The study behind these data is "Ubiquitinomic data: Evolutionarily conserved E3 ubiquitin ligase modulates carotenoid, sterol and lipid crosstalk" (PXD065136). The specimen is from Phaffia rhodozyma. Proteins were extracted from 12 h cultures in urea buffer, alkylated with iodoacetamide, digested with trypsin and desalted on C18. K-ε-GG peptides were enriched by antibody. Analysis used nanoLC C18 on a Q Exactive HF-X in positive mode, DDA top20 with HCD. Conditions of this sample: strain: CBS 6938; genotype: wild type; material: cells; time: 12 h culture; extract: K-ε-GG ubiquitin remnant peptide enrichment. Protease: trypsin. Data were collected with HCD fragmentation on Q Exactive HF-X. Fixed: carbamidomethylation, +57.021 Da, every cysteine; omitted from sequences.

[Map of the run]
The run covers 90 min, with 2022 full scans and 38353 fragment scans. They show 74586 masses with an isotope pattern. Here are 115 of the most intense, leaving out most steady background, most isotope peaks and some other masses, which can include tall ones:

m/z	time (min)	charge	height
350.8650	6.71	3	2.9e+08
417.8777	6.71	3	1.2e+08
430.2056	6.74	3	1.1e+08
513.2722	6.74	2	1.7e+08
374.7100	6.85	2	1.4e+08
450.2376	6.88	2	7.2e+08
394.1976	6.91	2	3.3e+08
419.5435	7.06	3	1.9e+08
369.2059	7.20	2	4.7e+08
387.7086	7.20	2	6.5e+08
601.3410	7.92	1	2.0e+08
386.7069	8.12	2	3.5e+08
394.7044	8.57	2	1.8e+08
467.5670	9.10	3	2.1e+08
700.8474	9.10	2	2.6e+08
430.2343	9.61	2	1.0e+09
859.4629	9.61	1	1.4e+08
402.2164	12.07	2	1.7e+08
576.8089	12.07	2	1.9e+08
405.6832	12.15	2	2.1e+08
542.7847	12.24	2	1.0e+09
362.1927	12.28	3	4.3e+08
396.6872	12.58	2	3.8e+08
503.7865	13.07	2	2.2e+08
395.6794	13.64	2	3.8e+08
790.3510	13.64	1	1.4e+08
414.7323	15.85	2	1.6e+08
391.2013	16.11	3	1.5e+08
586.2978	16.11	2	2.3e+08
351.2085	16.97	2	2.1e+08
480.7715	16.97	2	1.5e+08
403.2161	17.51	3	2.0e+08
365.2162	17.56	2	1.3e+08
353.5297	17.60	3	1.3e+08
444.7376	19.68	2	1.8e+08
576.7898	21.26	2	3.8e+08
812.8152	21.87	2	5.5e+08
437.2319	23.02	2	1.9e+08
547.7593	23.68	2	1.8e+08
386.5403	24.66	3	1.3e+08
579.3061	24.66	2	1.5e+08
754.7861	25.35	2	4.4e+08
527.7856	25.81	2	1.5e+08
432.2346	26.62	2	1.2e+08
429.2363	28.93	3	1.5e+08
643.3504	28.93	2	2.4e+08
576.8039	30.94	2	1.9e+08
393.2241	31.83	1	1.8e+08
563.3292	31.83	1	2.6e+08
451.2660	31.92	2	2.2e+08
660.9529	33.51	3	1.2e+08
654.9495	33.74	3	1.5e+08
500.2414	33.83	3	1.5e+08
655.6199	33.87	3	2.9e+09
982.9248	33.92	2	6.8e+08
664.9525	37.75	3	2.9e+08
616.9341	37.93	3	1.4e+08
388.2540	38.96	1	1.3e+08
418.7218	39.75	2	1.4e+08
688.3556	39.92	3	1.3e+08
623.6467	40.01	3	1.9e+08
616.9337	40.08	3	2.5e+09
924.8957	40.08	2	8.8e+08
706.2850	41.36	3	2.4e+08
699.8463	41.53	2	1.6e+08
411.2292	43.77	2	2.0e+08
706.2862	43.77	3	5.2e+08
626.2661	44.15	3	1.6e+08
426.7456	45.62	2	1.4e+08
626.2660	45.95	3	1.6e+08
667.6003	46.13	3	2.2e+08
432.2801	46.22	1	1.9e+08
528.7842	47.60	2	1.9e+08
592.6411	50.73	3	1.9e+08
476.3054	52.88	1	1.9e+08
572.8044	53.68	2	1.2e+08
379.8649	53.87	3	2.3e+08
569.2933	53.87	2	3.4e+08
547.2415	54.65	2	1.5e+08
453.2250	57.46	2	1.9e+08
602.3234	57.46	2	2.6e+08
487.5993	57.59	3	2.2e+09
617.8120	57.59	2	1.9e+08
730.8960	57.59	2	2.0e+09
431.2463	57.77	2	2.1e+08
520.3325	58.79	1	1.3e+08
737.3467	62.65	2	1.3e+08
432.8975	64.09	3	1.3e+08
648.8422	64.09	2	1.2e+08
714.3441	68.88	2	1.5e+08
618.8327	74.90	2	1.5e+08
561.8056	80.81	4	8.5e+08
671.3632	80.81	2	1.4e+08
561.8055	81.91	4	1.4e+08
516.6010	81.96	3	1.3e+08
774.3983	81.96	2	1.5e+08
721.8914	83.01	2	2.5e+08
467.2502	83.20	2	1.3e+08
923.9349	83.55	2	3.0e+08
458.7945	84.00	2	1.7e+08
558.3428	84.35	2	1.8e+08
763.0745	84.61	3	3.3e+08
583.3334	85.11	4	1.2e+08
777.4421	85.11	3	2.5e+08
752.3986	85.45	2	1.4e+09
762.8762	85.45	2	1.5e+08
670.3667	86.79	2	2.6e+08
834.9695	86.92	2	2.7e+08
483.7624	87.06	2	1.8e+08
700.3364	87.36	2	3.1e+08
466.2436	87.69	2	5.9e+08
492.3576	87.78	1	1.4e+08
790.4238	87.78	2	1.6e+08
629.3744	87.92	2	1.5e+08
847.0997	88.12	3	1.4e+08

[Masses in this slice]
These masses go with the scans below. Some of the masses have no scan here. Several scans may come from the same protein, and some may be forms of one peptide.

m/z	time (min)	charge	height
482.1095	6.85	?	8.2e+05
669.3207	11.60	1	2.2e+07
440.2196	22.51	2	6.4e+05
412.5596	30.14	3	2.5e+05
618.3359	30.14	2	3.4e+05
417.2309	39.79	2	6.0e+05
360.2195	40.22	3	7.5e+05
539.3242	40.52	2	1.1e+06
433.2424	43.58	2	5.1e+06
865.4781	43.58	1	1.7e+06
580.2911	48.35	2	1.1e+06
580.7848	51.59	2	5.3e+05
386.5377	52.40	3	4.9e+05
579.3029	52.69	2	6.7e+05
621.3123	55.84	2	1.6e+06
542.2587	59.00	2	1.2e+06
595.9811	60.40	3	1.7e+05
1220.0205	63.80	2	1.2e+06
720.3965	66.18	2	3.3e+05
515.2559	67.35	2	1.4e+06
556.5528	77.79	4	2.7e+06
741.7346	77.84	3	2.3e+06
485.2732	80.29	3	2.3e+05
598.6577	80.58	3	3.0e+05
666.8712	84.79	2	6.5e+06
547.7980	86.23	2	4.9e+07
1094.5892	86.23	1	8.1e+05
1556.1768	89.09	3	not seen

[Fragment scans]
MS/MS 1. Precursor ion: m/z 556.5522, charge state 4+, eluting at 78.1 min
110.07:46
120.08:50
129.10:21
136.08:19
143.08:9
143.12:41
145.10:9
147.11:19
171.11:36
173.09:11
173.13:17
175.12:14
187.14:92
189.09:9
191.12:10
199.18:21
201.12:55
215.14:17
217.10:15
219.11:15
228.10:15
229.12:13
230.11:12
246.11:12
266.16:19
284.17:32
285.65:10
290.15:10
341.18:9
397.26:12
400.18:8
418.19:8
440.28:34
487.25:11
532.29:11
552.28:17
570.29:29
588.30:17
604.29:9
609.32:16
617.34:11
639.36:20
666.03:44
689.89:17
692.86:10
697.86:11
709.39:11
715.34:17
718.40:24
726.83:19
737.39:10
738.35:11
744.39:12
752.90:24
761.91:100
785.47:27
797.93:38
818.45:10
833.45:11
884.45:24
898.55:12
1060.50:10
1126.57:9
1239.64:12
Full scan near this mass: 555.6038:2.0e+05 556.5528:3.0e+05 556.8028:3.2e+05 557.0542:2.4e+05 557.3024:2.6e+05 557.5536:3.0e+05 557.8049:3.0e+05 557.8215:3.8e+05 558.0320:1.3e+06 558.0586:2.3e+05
Fragment assignments:
147.11 y1+
284.17 y2+
397.26 y3+
785.47 y7+
898.55 y8+
639.36 y12++
689.89 y13++
718.40 y14++
761.91 y15++
818.45 y16++
171.11 b2+
487.25 b5+
588.30 b6+
129.10 y1-H2O+
266.16 y2-H2O+
709.39 y14-H2O++
752.90 y15-H2O++
341.18 b4-H2O+
570.29 b6-H2O+
143.12 a2+
173.13 int(IS-CO)
187.14 int(TI-CO)
189.09 int(ST)
201.12 int(IS)
215.14 int(TI)
228.10 int(SGT-H2O)
230.11 int(TQ)
246.11 int(SGT)
418.19 int(STQT)
110.07 immonium H
120.08 immonium F
Plausible peptides:
1) VASTQTISGTGANHLGALFLHK (prob. 99%)
From: Aspartate aminotransferase (A0A0F7SKG2, Phaffia rhodozyma)

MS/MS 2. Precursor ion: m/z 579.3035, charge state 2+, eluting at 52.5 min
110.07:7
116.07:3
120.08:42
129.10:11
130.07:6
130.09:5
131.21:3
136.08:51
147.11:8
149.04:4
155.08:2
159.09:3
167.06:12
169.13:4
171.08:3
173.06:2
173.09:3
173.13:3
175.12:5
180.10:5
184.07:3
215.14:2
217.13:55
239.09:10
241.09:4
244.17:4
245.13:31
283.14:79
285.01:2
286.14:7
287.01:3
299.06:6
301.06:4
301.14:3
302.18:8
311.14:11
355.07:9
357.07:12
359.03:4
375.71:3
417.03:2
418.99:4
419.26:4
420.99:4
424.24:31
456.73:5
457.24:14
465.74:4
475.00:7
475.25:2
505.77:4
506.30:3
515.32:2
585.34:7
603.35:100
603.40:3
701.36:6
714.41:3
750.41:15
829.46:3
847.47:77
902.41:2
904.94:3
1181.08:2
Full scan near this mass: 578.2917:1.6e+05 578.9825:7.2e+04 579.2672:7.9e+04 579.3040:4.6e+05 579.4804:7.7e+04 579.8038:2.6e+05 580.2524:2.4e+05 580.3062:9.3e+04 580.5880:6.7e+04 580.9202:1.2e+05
Fragment assignments:
147.11 y1+
419.26 y4+
506.30 y5+
603.35 y6+
302.18 y6++
750.41 y7+
375.71 y7++
847.47 y8+
424.24 y8++
505.77 y9++
311.14 b2+
129.10 y1-H2O+
130.09 y1-NH3+
585.34 y6-H2O+
829.46 y8-H2O+
283.14 a2+
217.13 int(PF-CO)
245.13 int(PF)
457.24 int(PSSGK)
120.08 immonium F
136.08 immonium Y
Plausible peptides:
1) FYPFPSSGKK (prob. 99%)
From: Aspartate aminotransferase (A0A0F7SKG2, Phaffia rhodozyma)

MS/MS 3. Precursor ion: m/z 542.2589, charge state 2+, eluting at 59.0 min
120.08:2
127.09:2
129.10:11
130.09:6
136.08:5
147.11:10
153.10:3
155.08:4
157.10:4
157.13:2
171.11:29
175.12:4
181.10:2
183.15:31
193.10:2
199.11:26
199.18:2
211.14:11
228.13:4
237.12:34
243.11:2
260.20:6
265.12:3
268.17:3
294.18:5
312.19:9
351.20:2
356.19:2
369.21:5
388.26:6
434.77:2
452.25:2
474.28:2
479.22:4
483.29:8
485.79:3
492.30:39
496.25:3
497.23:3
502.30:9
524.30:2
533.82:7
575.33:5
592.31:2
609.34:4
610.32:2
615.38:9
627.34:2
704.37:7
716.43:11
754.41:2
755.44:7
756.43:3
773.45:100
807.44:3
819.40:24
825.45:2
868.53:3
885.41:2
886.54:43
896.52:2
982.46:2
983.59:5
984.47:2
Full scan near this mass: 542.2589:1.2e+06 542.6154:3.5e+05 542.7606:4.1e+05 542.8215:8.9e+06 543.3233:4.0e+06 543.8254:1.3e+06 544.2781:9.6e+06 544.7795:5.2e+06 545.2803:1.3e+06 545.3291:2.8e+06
Fragment assignments:
175.12 y1+
474.28 y3+
575.33 y4+
704.37 y5+
819.40 y6+
982.46 y7+
265.12 b2+
237.12 a2+
136.08 immonium Y
Plausible peptides:
1) TYDETWIR (prob. 99%)
From: Uncharacterized conserved protein with similarity to phosphopantothenoylcysteine synthetase/decarboxylase (A0A0F7SQ06, Phaffia rhodozyma)
Another precursor seems to contribute: TPIGTLNGALK/2 at m/z 542.82, with y1+ 147.11, b2+ 199.11, y2+ 260.20, b3+ 312.19, b4+ 369.21, y4+ 388.26, y5+ 502.30, y6+ 615.38, y7+ 716.43, b8+ 754.41, y8+ 773.45, b9+ 825.45, y9+ 886.54, y10+ 983.59

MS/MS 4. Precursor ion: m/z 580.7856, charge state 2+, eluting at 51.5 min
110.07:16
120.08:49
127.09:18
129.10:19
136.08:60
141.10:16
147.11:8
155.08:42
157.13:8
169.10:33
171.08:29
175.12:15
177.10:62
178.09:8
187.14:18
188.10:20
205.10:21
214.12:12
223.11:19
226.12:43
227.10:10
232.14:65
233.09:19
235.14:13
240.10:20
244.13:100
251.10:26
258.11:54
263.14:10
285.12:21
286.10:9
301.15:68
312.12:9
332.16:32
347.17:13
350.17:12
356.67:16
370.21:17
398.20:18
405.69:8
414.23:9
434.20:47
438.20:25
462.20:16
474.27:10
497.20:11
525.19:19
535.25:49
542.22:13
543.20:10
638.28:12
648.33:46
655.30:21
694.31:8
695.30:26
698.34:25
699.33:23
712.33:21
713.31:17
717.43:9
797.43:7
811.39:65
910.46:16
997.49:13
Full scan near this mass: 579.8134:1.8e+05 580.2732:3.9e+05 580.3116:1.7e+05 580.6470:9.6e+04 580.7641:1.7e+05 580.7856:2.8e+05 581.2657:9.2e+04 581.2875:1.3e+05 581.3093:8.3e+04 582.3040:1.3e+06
Fragment assignments:
175.12 y1+
232.14 y2+
347.17 y3+
434.20 y4+
535.25 y5+
648.33 y6+
811.39 y7+
910.46 y8+
997.49 y9+
251.10 b2+
350.17 b3+
233.09 b2-H2O+
332.16 b3-H2O+
223.11 a2+
136.08 immonium Y
Plausible peptides:
1) YSVYLTSN(deam)GR (prob. 99%)
From: Aspartate aminotransferase (A0A0F7SKG2, Phaffia rhodozyma)

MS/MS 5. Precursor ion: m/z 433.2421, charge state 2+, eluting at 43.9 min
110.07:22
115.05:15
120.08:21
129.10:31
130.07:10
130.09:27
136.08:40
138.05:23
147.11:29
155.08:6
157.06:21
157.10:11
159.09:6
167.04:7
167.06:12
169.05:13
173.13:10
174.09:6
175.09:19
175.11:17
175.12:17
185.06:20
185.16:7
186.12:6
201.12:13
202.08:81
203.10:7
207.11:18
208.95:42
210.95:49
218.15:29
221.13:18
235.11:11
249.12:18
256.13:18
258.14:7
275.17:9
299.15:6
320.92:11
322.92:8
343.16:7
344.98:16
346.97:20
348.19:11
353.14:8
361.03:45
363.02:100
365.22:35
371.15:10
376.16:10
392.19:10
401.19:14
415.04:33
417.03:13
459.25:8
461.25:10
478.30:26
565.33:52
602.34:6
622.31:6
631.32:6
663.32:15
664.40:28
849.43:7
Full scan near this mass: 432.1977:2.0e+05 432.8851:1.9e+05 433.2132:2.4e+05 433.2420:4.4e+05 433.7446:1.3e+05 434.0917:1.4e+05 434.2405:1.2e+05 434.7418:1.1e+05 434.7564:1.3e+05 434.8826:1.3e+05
Fragment assignments:
147.11 y1+
218.15 y2+
365.22 y3+
478.30 y4+
565.33 y5+
664.40 y6+
202.08 b2+
129.10 y1-H2O+
130.09 y1-NH3+
201.12 y2-NH3+
348.19 y3-NH3+
185.06 b2-NH3+
371.15 b4-NH3+
174.09 a2+
120.08 immonium F
Plausible peptides:
1) SNVSIFAK (prob. 99%)
From: Aspartate aminotransferase (A0A0F7SKG2, Phaffia rhodozyma)

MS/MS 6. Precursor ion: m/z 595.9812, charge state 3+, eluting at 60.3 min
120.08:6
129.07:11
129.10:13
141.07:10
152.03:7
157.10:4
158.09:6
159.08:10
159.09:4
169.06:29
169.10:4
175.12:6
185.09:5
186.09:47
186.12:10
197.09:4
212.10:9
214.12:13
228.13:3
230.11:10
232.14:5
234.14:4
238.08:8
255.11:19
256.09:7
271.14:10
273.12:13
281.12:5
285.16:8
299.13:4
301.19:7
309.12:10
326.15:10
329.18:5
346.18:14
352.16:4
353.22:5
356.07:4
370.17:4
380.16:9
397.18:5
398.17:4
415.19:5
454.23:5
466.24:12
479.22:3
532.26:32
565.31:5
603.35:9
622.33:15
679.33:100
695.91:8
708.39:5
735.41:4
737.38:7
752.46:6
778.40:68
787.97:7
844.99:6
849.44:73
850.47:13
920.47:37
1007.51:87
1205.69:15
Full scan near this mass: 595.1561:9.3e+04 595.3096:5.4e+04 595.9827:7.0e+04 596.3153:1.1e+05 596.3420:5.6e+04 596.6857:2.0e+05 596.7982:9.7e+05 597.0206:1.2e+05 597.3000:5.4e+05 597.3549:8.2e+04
Fragment assignments:
175.12 y1+
466.24 y4+
565.31 y5+
622.33 y6+
735.41 y7+
708.39 y12++
158.09 y1-NH3+
849.44 y15-NH3++
169.06 b2-H2O+
159.08 a2+
Plausible peptides:
1) ADPSPNK(gg)INLGVGAYR (prob. 80%)
2) other (prob. 20%)
From: Aspartate aminotransferase (A0A0F7SKG2, Phaffia rhodozyma), if the peptide is right
Another precursor seems to contribute: GQSAAVFWNGR/2 at m/z 596.80, with b2+ 186.09, y2+ 232.14, b3+ 273.12, y3+ 346.18, b5+ 415.19, y4+ 532.26, y5+ 679.33, y6+ 778.40, y8+ 920.47, y9+ 1007.51

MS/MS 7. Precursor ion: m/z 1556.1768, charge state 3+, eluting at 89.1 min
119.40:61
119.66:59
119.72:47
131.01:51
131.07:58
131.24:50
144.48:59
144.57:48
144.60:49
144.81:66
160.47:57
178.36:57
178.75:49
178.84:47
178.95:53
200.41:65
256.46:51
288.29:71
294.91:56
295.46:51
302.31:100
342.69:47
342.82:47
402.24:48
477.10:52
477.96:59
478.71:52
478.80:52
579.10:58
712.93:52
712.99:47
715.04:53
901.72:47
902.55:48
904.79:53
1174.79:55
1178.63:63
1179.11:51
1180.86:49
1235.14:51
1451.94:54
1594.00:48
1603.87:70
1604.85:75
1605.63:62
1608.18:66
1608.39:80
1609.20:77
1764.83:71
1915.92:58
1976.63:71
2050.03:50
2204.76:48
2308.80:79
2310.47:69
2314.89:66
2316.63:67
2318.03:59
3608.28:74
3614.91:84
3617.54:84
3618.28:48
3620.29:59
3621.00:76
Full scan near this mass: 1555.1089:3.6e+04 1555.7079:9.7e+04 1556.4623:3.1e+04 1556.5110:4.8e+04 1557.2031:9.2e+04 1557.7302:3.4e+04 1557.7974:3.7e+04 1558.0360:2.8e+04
Fragment assignments: none
Plausible peptides: no peptide assigned

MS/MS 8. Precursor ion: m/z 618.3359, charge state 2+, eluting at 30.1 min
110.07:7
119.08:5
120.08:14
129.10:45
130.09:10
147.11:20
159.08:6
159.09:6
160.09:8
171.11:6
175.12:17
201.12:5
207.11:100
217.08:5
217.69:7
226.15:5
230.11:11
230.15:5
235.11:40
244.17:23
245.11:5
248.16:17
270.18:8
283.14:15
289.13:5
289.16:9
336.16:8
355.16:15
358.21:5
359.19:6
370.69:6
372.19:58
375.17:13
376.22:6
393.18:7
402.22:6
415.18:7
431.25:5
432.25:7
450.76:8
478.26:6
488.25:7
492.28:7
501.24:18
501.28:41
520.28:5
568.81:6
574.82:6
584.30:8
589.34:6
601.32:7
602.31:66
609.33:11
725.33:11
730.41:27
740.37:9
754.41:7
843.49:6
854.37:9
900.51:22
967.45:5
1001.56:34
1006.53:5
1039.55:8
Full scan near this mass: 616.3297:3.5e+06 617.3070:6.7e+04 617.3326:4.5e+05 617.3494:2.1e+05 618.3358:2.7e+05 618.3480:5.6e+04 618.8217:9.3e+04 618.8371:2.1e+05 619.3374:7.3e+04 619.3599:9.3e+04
Fragment assignments:
147.11 y1+
248.16 y2+
376.22 y3+
602.31 y5+
730.41 y6+
843.49 y7+
900.51 y8+
450.76 y8++
1001.56 y9+
501.28 y9++
574.82 y10++
235.11 b2+
336.16 b3+
393.18 b4+
129.10 y1-H2O+
130.09 y1-NH3+
230.15 y2-H2O+
358.21 y3-H2O+
359.19 y3-NH3+
584.30 y5-H2O+
492.28 y9-H2O++
375.17 b4-H2O+
488.25 b5-H2O+
207.11 a2+
609.33 precursor-H2O++
159.08 int(TG)
171.11 int(GL)
226.15 int(KP)
230.11 int(QT)
355.16 int(PEQ)
120.08 immonium F
Plausible peptides:
1) SFTGLKPEQTK (prob. 99%)
From: Aspartate aminotransferase (A0A0F7SKG2, Phaffia rhodozyma)

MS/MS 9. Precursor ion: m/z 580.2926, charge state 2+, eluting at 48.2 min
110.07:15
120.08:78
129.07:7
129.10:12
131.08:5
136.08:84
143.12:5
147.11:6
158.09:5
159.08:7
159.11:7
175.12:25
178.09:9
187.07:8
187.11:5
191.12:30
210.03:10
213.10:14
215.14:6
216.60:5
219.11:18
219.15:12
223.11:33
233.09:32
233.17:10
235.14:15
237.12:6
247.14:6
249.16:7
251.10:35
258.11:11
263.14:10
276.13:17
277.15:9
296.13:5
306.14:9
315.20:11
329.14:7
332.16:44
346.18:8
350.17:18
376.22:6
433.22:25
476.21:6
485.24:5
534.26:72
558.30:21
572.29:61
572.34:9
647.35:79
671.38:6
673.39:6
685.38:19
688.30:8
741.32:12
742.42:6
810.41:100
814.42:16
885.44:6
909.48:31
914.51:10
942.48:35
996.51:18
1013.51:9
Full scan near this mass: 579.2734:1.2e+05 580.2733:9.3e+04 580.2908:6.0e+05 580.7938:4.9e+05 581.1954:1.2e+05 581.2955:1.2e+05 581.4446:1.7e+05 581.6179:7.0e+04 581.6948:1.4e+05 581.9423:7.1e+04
Compared with scan 4, the neutral mass is about 0.99 Da lighter. Shared peaks include that scan's b2+, b3+ and y1+. Shifted by that mass: scan 4's y3+ to 346.18, y4+ to 433.22, y5+ to 534.26, y6+ to 647.35, y7+ to 810.41.
Fragment assignments:
175.12 y1+
346.18 y3+
433.22 y4+
534.26 y5+
647.35 y6+
810.41 y7+
909.48 y8+
996.51 y9+
251.10 b2+
350.17 b3+
158.09 y1-NH3+
233.09 b2-H2O+
332.16 b3-H2O+
223.11 a2+
159.11 int(SV-CO)
187.11 int(SV)
215.14 int(LT)
235.14 int(VY-CO)
249.16 int(YL-CO)
263.14 int(VY)
277.15 int(YL)
136.08 immonium Y
Plausible peptides:
1) YSVYLTSNGR (prob. 99%)
From: Aspartate aminotransferase (A0A0F7SKG2, Phaffia rhodozyma)

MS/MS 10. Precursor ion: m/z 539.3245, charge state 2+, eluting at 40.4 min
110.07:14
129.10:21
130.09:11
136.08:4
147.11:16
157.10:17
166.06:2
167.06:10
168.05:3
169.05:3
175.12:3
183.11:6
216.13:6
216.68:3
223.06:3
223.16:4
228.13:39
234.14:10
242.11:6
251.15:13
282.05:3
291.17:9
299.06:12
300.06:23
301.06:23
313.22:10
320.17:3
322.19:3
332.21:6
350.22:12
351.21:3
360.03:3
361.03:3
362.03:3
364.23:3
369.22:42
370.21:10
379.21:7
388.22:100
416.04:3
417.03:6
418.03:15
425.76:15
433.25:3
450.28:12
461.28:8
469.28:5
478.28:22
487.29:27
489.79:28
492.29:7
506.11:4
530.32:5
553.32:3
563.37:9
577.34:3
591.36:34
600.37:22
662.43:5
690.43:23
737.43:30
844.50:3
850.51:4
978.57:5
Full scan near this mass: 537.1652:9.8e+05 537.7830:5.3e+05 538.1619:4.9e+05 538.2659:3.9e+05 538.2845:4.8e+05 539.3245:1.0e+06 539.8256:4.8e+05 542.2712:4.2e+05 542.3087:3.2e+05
Fragment assignments:
147.11 y1+
234.14 y2+
291.17 y3+
388.22 y4+
487.29 y5+
600.37 y6+
737.43 y7+
369.22 y7++
850.51 y8+
425.76 y8++
461.28 y9++
978.57 y10+
489.79 y10++
157.10 b2+
228.13 b3+
478.28 b5+
591.36 b6+
690.43 b7+
844.50 b9+
130.09 y1-NH3+
216.13 y2-H2O+
370.21 y4-H2O+
469.28 y5-H2O+
129.10 a2+
450.28 a5+
563.37 a6+
662.43 a7+
530.32 precursor-H2O++
223.16 int(LH-CO)
242.11 int(PGS)
251.15 int(LH)
322.19 int(ALH)
350.22 int(HIV)
364.23 int(LHI)
379.21 int(GALH)
110.07 immonium H
Plausible peptides:
1) VGALHIVPGSK (prob. 99%)
From: Aspartate aminotransferase (A0A0F7SKG2, Phaffia rhodozyma)

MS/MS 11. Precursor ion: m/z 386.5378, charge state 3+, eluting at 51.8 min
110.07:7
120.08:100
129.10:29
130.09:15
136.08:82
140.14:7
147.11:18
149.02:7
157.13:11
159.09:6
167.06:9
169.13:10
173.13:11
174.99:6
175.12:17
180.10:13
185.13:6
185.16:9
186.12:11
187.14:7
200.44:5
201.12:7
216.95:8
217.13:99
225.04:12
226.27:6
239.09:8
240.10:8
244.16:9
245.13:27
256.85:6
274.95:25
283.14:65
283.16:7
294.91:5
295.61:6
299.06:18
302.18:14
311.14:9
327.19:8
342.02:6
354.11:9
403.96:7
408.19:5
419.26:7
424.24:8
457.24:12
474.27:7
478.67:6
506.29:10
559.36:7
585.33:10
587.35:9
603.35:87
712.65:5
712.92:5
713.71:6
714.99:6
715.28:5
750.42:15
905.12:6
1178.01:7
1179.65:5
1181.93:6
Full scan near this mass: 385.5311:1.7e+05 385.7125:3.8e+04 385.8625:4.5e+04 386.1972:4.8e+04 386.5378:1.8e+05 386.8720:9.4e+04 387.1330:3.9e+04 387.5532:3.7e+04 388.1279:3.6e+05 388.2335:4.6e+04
The same neutral mass as scan 2, in a different charge state. The peaks in common include scan 2's b2+, y1+, y4+, y5+, y6+, y6++, y7+ and y8++.
Fragment assignments:
147.11 y1+
419.26 y4+
506.29 y5+
603.35 y6+
302.18 y6++
750.42 y7+
424.24 y8++
283.16 y8+++
311.14 b2+
408.19 b3+
129.10 y1-H2O+
130.09 y1-NH3+
585.33 y6-H2O+
283.14 a2+
186.12 int(GK)
217.13 int(PF-CO)
245.13 int(PF)
457.24 int(PSSGK)
120.08 immonium F
136.08 immonium Y
Plausible peptides:
1) FYPFPSSGKK (prob. 99%)
From: Aspartate aminotransferase (A0A0F7SKG2, Phaffia rhodozyma)

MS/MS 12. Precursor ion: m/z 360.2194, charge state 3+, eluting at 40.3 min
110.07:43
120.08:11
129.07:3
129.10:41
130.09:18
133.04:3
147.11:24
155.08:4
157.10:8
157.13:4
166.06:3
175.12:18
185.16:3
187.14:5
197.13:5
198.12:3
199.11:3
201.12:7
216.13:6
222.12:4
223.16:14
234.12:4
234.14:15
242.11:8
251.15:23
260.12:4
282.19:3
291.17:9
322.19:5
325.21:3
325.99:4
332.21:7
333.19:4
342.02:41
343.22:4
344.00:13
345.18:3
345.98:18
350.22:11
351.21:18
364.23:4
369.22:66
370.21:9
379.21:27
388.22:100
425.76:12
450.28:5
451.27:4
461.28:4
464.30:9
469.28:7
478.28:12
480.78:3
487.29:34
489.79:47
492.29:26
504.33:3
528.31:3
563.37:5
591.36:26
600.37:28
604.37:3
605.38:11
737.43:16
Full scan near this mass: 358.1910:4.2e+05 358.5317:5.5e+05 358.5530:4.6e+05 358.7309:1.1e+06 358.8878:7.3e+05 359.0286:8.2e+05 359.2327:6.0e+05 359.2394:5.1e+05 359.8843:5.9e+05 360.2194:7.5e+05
Fragment assignments:
147.11 y1+
234.14 y2+
291.17 y3+
388.22 y4+
487.29 y5+
600.37 y6+
737.43 y7+
369.22 y7++
425.76 y8++
461.28 y9++
489.79 y10++
157.10 b2+
478.28 b5+
591.36 b6+
130.09 y1-NH3+
216.13 y2-H2O+
370.21 y4-H2O+
469.28 y5-H2O+
480.78 y10-H2O++
129.10 a2+
450.28 a5+
563.37 a6+
129.07 int(GA)
155.08 int(PG)
197.13 int(VP)
223.16 int(LH-CO)
242.11 int(PGS)
251.15 int(LH)
322.19 int(ALH)
350.22 int(HIV)
364.23 int(LHI)
379.21 int(GALH)
110.07 immonium H
Plausible peptides:
1) VGALHIVPGSK selected as M+1 (prob. 99%)
From: Aspartate aminotransferase (A0A0F7SKG2, Phaffia rhodozyma)

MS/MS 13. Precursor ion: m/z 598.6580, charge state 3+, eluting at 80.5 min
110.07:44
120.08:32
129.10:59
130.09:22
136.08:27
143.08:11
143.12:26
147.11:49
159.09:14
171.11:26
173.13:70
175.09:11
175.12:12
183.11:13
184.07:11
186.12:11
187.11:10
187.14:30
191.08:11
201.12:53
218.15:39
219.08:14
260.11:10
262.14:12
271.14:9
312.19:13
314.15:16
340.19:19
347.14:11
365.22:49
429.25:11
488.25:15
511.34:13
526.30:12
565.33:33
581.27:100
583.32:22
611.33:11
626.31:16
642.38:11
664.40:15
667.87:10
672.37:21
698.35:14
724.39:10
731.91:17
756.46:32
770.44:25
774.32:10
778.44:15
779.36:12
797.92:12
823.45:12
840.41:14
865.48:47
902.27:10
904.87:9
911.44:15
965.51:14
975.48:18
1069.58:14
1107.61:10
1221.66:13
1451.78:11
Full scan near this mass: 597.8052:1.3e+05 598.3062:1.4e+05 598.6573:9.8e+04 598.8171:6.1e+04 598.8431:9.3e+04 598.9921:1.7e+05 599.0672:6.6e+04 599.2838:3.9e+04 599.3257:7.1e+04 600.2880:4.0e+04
Against scan 5, this peptide measures about 928.48 Da heavier. Shared peaks include scan 5's y1+, y2+, y3+, y5+ and y6+.
Fragment assignments:
147.11 y1+
218.15 y2+
365.22 y3+
183.11 y3++
565.33 y5+
664.40 y6+
778.44 y7+
865.48 y8+
1107.61 y9+
1221.66 y10+
611.33 y10++
667.87 y11++
731.91 y13++
201.12 b2+
129.10 y1-H2O+
130.09 y1-NH3+
314.15 b3-H2O+
173.13 a2+
260.11 int(MAG)
347.14 int(SMAG)
120.08 immonium F
Plausible peptides:
1) ISMAGLNK(gg)SNVSIFAK (prob. 99%)
From: Aspartate aminotransferase (A0A0F7SKG2, Phaffia rhodozyma)

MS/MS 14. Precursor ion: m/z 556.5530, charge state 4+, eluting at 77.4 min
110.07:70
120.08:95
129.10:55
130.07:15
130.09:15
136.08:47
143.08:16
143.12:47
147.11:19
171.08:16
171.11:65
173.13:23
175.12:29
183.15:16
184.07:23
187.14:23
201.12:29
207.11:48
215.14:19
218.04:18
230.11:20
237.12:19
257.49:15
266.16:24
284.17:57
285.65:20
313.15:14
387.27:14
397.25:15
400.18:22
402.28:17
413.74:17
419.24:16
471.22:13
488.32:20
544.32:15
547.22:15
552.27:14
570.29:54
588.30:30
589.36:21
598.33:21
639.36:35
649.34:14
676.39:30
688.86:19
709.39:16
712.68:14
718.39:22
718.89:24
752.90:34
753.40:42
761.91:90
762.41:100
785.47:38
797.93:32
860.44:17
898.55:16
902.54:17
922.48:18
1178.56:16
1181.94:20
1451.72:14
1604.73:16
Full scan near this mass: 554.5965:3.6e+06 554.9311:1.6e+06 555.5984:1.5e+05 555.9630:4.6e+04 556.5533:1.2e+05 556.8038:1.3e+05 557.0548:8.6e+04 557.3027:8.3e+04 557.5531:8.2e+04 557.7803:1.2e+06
The same precursor as scan 1. Shared peaks include scan 1's y1+, y2+, y3+, y7+, y8+, y12++, y14++ and y15++.
Fragment assignments:
147.11 y1+
284.17 y2+
397.25 y3+
544.32 y4+
785.47 y7+
898.55 y8+
639.36 y12++
718.39 y14++
761.91 y15++
171.11 b2+
588.30 b6+
129.10 y1-H2O+
130.09 y1-NH3+
266.16 y2-H2O+
709.39 y14-H2O++
752.90 y15-H2O++
570.29 b6-H2O+
143.12 a2+
173.13 int(IS-CO)
187.14 int(TI-CO)
201.12 int(IS)
215.14 int(TI)
230.11 int(TQ)
110.07 immonium H
120.08 immonium F
718.89 y14++ isotope
753.40 y15-H2O++ isotope
762.41 y15++ isotope
Plausible peptides:
1) VASTQTISGTGANHLGALFLHK (prob. 99%)
From: Aspartate aminotransferase (A0A0F7SKG2, Phaffia rhodozyma)

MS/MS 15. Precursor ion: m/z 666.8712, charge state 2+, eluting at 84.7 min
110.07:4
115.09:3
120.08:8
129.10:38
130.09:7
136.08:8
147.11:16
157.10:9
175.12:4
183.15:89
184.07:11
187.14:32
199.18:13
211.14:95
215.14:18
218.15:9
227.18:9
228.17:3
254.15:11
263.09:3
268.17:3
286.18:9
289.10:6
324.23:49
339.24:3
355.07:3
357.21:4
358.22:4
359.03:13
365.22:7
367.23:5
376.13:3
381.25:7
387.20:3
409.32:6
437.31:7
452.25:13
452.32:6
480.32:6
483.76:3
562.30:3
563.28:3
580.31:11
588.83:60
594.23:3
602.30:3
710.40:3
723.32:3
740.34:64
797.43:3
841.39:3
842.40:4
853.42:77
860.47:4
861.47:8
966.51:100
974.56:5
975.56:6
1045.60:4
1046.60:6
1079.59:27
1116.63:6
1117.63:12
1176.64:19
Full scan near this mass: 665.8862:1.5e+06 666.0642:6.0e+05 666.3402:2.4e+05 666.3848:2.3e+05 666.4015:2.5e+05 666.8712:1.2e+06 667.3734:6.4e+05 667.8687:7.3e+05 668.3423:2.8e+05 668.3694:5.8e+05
Fragment assignments:
147.11 y1+
218.15 y2+
365.22 y3+
452.25 y4+
580.31 y5+
740.34 y6+
853.42 y7+
966.51 y8+
483.76 y8++
1079.59 y9+
1176.64 y10+
588.83 y10++
157.10 b2+
254.15 b3+
367.23 b4+
480.32 b5+
130.09 y1-NH3+
562.30 y5-H2O+
563.28 y5-NH3+
723.32 y6-NH3+
129.10 a2+
339.24 a4+
452.32 a5+
183.15 int(PL-CO)
199.18 int(LL-CO)
211.14 int(PL)
227.18 int(LL)
289.10 int(CQ)
324.23 int(PLL)
376.13 int(CQS)
387.20 int(LIC)
437.31 int(PLLI)
120.08 immonium F
Plausible peptides:
1) GVPLLICQSFAK (prob. 99%)
From: Aspartate aminotransferase (A0A0F7SKG2, Phaffia rhodozyma)

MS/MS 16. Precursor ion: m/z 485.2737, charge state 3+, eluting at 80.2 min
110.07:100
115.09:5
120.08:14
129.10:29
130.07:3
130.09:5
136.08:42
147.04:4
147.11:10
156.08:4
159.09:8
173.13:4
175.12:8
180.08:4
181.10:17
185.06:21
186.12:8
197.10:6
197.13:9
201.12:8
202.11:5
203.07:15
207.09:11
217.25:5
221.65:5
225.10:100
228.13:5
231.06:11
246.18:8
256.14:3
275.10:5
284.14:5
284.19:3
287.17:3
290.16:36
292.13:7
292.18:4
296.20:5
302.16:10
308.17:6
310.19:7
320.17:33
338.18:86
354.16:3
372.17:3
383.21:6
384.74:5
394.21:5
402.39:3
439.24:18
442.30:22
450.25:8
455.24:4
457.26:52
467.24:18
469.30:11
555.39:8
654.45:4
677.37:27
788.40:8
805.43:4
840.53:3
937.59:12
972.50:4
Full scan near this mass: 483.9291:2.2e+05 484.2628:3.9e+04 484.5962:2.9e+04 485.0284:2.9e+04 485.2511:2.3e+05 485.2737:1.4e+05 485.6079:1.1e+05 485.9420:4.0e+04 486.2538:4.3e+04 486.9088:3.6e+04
Fragment assignments:
147.11 y1+
246.18 y2+
173.13 y3++
442.30 y4+
221.65 y4++
555.39 y5+
654.45 y6+
840.53 y7+
937.59 y8+
469.30 y8++
231.06 b2+
129.10 y1-H2O+
130.09 y1-NH3+
203.07 a2+
159.09 immonium W
Plausible peptides:
1) DDTGKPWVLPVVK (prob. 90%)
From: Aspartate aminotransferase (A0A0F7SKG2, Phaffia rhodozyma)

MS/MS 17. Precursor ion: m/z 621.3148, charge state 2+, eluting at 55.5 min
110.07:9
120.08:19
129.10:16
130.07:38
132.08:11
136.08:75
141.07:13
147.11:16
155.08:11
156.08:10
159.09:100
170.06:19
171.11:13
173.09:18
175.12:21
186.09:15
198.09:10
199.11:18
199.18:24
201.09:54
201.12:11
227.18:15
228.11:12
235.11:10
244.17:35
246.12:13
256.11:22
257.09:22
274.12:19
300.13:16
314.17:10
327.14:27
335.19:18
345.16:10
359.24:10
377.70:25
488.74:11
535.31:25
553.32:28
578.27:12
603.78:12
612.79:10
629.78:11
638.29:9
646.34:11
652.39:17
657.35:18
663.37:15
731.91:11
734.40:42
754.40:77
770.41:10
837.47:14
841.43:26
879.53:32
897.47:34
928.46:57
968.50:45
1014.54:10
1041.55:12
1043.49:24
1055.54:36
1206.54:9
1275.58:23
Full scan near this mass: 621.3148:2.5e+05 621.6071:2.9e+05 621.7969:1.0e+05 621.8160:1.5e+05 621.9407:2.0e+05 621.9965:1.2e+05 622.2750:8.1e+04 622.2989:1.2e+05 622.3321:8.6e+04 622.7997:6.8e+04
Fragment assignments:
147.11 y1+
335.19 y3+
535.31 y5+
663.37 y6+
734.40 y7+
897.47 y8+
968.50 y9+
1055.54 y10+
274.12 b2+
345.16 b3+
129.10 y1-H2O+
646.34 y6-NH3+
256.11 b2-H2O+
327.14 b3-H2O+
246.12 a2+
612.79 precursor-NH3++
136.08 immonium Y
159.09 immonium W
Plausible peptides:
1) WSAYAQSLTSK (prob. 90%)
Another precursor seems to contribute: AEISSPPAWGAR/2 at m/z 621.32, with y1+ 175.12, b2+ 201.09, b3+ 314.17, y6+ 657.35, y7+ 754.40, y8+ 841.43, y9+ 928.46, y10+ 1041.55

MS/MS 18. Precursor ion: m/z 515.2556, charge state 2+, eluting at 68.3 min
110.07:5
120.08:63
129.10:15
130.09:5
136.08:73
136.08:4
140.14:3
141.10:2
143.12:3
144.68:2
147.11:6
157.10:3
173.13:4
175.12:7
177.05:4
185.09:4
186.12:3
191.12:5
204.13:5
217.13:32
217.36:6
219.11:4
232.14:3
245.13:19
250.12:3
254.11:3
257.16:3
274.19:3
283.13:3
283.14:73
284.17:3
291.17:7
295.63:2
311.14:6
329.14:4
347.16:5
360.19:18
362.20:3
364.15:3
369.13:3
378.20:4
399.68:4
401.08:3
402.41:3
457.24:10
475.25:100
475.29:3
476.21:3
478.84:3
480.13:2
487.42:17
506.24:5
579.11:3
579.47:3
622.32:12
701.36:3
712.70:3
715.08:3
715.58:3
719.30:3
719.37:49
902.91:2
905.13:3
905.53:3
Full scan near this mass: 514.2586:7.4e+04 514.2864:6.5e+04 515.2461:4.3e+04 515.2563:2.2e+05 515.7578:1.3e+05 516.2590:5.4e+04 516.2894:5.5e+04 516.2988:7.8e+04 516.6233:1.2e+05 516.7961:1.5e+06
Relative to scan 11, this peptide measures about 128.09 Da lighter. The peaks in common include scan 11's b2+ and y1+. Shifted by that mass, divided by the ion's charge: scan 11's y4+ to 291.17 (y3+ here), y5+ to 378.20 (y4+ here), y6+ to 475.25 (y5+ here), y7+ to 622.32 (y6+ here), y8++ to 360.19 (y7++ here).
Fragment assignments:
147.11 y1+
204.13 y2+
291.17 y3+
378.20 y4+
475.25 y5+
622.32 y6+
719.37 y7+
360.19 y7++
311.14 b2+
129.10 y1-H2O+
130.09 y1-NH3+
186.12 y2-H2O+
457.24 y5-H2O+
701.36 y7-H2O+
283.14 a2+
157.10 int(PS-CO)
185.09 int(PS)
217.13 int(PF-CO)
245.13 int(PF)
329.14 int(PSSG)
120.08 immonium F
136.08 immonium Y
Plausible peptides:
1) FYPFPSSGK (prob. 99%)
From: Aspartate aminotransferase (A0A0F7SKG2, Phaffia rhodozyma)

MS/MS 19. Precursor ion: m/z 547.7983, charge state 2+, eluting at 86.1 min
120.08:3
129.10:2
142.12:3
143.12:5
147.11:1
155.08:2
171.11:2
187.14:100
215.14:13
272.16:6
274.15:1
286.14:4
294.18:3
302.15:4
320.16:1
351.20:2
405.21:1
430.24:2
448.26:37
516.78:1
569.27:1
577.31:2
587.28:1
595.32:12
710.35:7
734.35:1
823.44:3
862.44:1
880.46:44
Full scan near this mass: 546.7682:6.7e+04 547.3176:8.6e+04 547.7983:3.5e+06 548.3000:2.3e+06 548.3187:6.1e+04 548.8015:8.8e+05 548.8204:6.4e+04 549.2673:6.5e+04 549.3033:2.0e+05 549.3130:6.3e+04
Fragment assignments:
147.11 y1+
294.18 y2+
351.20 y3+
448.26 y4+
595.32 y5+
710.35 y6+
823.44 y7+
880.46 y8+
215.14 b2+
272.16 b3+
129.10 y1-H2O+
430.24 y4-H2O+
862.44 y8-H2O+
187.14 a2+
143.12 int(IG-CO)
155.08 int(PG)
171.11 int(IG)
286.14 int(GLD)
302.15 int(FPG)
120.08 immonium F
Plausible peptides:
1) TIGLDFPGFK (prob. 99%)
From: Aspartate aminotransferase (A0A0F7SKG2, Phaffia rhodozyma)

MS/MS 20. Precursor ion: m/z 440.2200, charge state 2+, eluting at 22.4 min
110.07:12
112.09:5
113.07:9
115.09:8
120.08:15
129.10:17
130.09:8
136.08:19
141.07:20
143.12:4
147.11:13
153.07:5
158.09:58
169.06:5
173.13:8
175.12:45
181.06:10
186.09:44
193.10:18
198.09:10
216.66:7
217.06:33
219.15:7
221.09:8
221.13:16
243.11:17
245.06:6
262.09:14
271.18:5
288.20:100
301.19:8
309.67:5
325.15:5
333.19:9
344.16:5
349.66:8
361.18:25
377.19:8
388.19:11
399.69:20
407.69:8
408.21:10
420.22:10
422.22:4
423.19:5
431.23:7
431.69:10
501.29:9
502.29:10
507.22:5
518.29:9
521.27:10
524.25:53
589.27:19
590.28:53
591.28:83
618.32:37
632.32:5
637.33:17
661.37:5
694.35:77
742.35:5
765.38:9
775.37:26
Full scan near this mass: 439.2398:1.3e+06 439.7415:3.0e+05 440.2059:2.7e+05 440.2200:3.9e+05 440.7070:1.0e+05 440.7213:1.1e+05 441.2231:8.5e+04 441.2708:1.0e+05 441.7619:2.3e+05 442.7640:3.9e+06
Fragment assignments:
175.12 y1+
361.18 y3+
524.25 y4+
637.33 y5+
694.35 y6+
765.38 y7+
186.09 b2+
243.11 b3+
344.16 y3-NH3+
507.22 y4-NH3+
169.06 b2-NH3+
158.09 a2+
112.09 immonium R-NH3
136.08 immonium Y
Plausible peptides:
1) NAGLYGER (prob. 99%)
From: Aspartate aminotransferase (A0A0F7SKG2, Phaffia rhodozyma)

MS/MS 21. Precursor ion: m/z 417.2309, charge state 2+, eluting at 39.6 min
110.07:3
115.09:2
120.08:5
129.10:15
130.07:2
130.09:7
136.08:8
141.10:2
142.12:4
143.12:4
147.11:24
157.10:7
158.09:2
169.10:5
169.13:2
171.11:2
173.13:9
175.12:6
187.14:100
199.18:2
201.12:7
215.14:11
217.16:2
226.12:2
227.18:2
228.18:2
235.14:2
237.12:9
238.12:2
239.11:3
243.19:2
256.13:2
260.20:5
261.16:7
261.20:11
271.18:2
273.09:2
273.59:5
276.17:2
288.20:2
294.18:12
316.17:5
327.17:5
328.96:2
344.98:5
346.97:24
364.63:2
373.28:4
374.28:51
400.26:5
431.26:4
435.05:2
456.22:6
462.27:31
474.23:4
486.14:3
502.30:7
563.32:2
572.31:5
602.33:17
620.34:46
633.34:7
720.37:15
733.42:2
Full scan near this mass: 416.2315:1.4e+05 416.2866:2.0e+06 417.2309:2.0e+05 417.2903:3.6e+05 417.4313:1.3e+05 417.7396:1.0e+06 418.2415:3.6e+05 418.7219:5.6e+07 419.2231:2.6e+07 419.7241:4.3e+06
Relative to scan 13, the neutral mass is about 960.50 Da lighter. Recurring here: scan 13's b2+ and y1+. Shifted by that mass: that scan's y10+ to 261.16 (y2+ here).
Fragment assignments:
147.11 y1+
261.16 y2+
431.26 y4+
502.30 y5+
633.34 y6+
720.37 y7+
201.12 b2+
129.10 y1-H2O+
130.09 y1-NH3+
173.13 a2+
Plausible peptides:
1) ISMAGLNK (prob. 99%)
From: Aspartate aminotransferase (A0A0F7SKG2, Phaffia rhodozyma)
Another precursor seems to contribute: TIGTPAFK/2 at m/z 417.74, with b2+ 215.14, y2+ 294.18, y4+ 462.27, y5+ 563.32, y6+ 620.34, y7+ 733.42

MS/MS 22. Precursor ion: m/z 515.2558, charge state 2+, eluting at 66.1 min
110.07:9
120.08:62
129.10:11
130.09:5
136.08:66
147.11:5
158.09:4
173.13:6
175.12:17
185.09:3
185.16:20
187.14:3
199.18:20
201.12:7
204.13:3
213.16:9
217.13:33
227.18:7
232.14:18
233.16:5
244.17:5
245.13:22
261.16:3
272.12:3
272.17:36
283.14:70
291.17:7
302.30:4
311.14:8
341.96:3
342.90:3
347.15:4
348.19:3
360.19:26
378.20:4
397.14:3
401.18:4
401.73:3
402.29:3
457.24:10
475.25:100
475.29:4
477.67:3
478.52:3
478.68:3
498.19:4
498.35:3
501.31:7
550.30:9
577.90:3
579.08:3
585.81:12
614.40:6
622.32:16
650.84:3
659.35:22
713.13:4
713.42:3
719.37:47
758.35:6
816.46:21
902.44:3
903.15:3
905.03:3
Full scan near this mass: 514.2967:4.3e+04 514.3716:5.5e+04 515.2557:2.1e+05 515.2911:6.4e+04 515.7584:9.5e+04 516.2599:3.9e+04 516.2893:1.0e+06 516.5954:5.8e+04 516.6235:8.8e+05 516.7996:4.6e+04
The same precursor as scan 18, but 2 min earlier. Recurring here: that scan's y1+, y2+, y3+, y4+, y5+, y6+, y7+ and y7++.
Fragment assignments:
147.11 y1+
204.13 y2+
291.17 y3+
378.20 y4+
475.25 y5+
622.32 y6+
719.37 y7+
360.19 y7++
311.14 b2+
129.10 y1-H2O+
130.09 y1-NH3+
457.24 y5-H2O+
283.14 a2+
185.09 int(PS)
217.13 int(PF-CO)
245.13 int(PF)
272.12 int(PSS)
120.08 immonium F
136.08 immonium Y
Plausible peptides:
1) FYPFPSSGK (prob. 99%)
From: Aspartate aminotransferase (A0A0F7SKG2, Phaffia rhodozyma)

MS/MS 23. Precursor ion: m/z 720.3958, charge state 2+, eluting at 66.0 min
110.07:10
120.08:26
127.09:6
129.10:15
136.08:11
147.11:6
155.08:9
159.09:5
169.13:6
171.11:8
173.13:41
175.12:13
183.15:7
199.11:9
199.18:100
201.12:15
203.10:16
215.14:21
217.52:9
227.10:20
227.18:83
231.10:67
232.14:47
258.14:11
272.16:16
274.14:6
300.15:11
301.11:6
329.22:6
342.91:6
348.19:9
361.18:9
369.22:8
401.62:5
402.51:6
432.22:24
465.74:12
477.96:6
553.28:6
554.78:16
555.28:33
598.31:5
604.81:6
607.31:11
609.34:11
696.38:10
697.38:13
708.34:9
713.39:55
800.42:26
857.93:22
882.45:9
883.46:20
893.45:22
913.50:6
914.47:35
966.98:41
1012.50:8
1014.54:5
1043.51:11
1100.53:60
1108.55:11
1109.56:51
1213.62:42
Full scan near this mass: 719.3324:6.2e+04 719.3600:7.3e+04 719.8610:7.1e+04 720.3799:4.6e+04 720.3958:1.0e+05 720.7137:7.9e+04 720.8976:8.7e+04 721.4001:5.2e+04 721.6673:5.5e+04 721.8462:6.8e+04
Fragment assignments:
175.12 y1+
232.14 y2+
361.18 y3+
432.22 y4+
713.39 y7+
800.42 y8+
914.47 y9+
1043.51 y10+
1100.53 y11+
1213.62 y12+
607.31 y12++
227.18 b2+
348.19 y7-H2O++
598.31 y12-H2O++
199.18 a2+
171.11 int(LG)
300.15 int(LGE)
301.11 int(GEN)
Plausible peptides:
1) LILGENSPAIAEGR (prob. 99%)
From: Aspartate aminotransferase (A0A0F7SKG2, Phaffia rhodozyma)
Another precursor seems to contribute: TEVPEWSPLSHR/2 at m/z 719.36, with b2+ 231.10, y5+ 609.34, y6+ 696.38, y7+ 882.45, y9+ 1108.55

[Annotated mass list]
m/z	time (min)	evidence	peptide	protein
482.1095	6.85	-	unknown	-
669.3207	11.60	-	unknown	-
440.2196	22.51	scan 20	NAGLYGER	Aspartate aminotransferase (A0A0F7SKG2)
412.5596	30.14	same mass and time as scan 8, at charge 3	SFTGLKPEQTK	Aspartate aminotransferase (A0A0F7SKG2)
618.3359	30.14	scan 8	SFTGLKPEQTK	Aspartate aminotransferase (A0A0F7SKG2)
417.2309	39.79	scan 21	ISMAGLNK	Aspartate aminotransferase (A0A0F7SKG2)
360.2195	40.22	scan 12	VGALHIVPGSK selected as M+1	Aspartate aminotransferase (A0A0F7SKG2)
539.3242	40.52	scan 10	VGALHIVPGSK	Aspartate aminotransferase (A0A0F7SKG2)
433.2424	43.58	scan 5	SNVSIFAK	Aspartate aminotransferase (A0A0F7SKG2)
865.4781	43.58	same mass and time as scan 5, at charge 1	SNVSIFAK	Aspartate aminotransferase (A0A0F7SKG2)
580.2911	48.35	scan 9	YSVYLTSNGR	Aspartate aminotransferase (A0A0F7SKG2)
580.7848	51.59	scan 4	YSVYLTSN(deam)GR	Aspartate aminotransferase (A0A0F7SKG2)
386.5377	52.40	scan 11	FYPFPSSGKK	Aspartate aminotransferase (A0A0F7SKG2)
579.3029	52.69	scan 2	FYPFPSSGKK	Aspartate aminotransferase (A0A0F7SKG2)
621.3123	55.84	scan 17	WSAYAQSLTSK	-
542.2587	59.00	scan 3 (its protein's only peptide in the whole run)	TYDETWIR	Uncharacterized conserved protein with similarity to phosphopantothenoylcysteine synthetase/decarboxylase (A0A0F7SQ06) (rests on one peptide)
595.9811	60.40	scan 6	ADPSPNK(gg)INLGVGAYR (uncertain)	Aspartate aminotransferase (A0A0F7SKG2), if the peptide is right
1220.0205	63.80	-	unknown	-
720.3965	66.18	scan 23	LILGENSPAIAEGR	Aspartate aminotransferase (A0A0F7SKG2)
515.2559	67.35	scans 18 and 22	FYPFPSSGK	Aspartate aminotransferase (A0A0F7SKG2)
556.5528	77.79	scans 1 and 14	VASTQTISGTGANHLGALFLHK	Aspartate aminotransferase (A0A0F7SKG2)
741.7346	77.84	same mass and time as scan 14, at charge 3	VASTQTISGTGANHLGALFLHK	Aspartate aminotransferase (A0A0F7SKG2)
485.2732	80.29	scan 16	DDTGKPWVLPVVK	Aspartate aminotransferase (A0A0F7SKG2)
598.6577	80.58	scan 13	ISMAGLNK(gg)SNVSIFAK	Aspartate aminotransferase (A0A0F7SKG2)
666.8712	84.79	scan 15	GVPLLICQSFAK	Aspartate aminotransferase (A0A0F7SKG2)
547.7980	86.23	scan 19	TIGLDFPGFK	Aspartate aminotransferase (A0A0F7SKG2)
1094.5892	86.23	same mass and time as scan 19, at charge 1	TIGLDFPGFK	Aspartate aminotransferase (A0A0F7SKG2)
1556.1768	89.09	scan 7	unknown	-

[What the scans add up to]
- Scans 1, 2, 4, 5, 8, 9, 10, 11, 12, 13, 14, 15, 16, 18, 19, 20, 21, 22 and 23: 14 peptides of Aspartate aminotransferase (A0A0F7SKG2, Phaffia rhodozyma). These scans cover residues 42-54, 86-131, 163-172, 245-275, 359-369 and 375-400 of its 413 residues. Scan 6 may belong here too.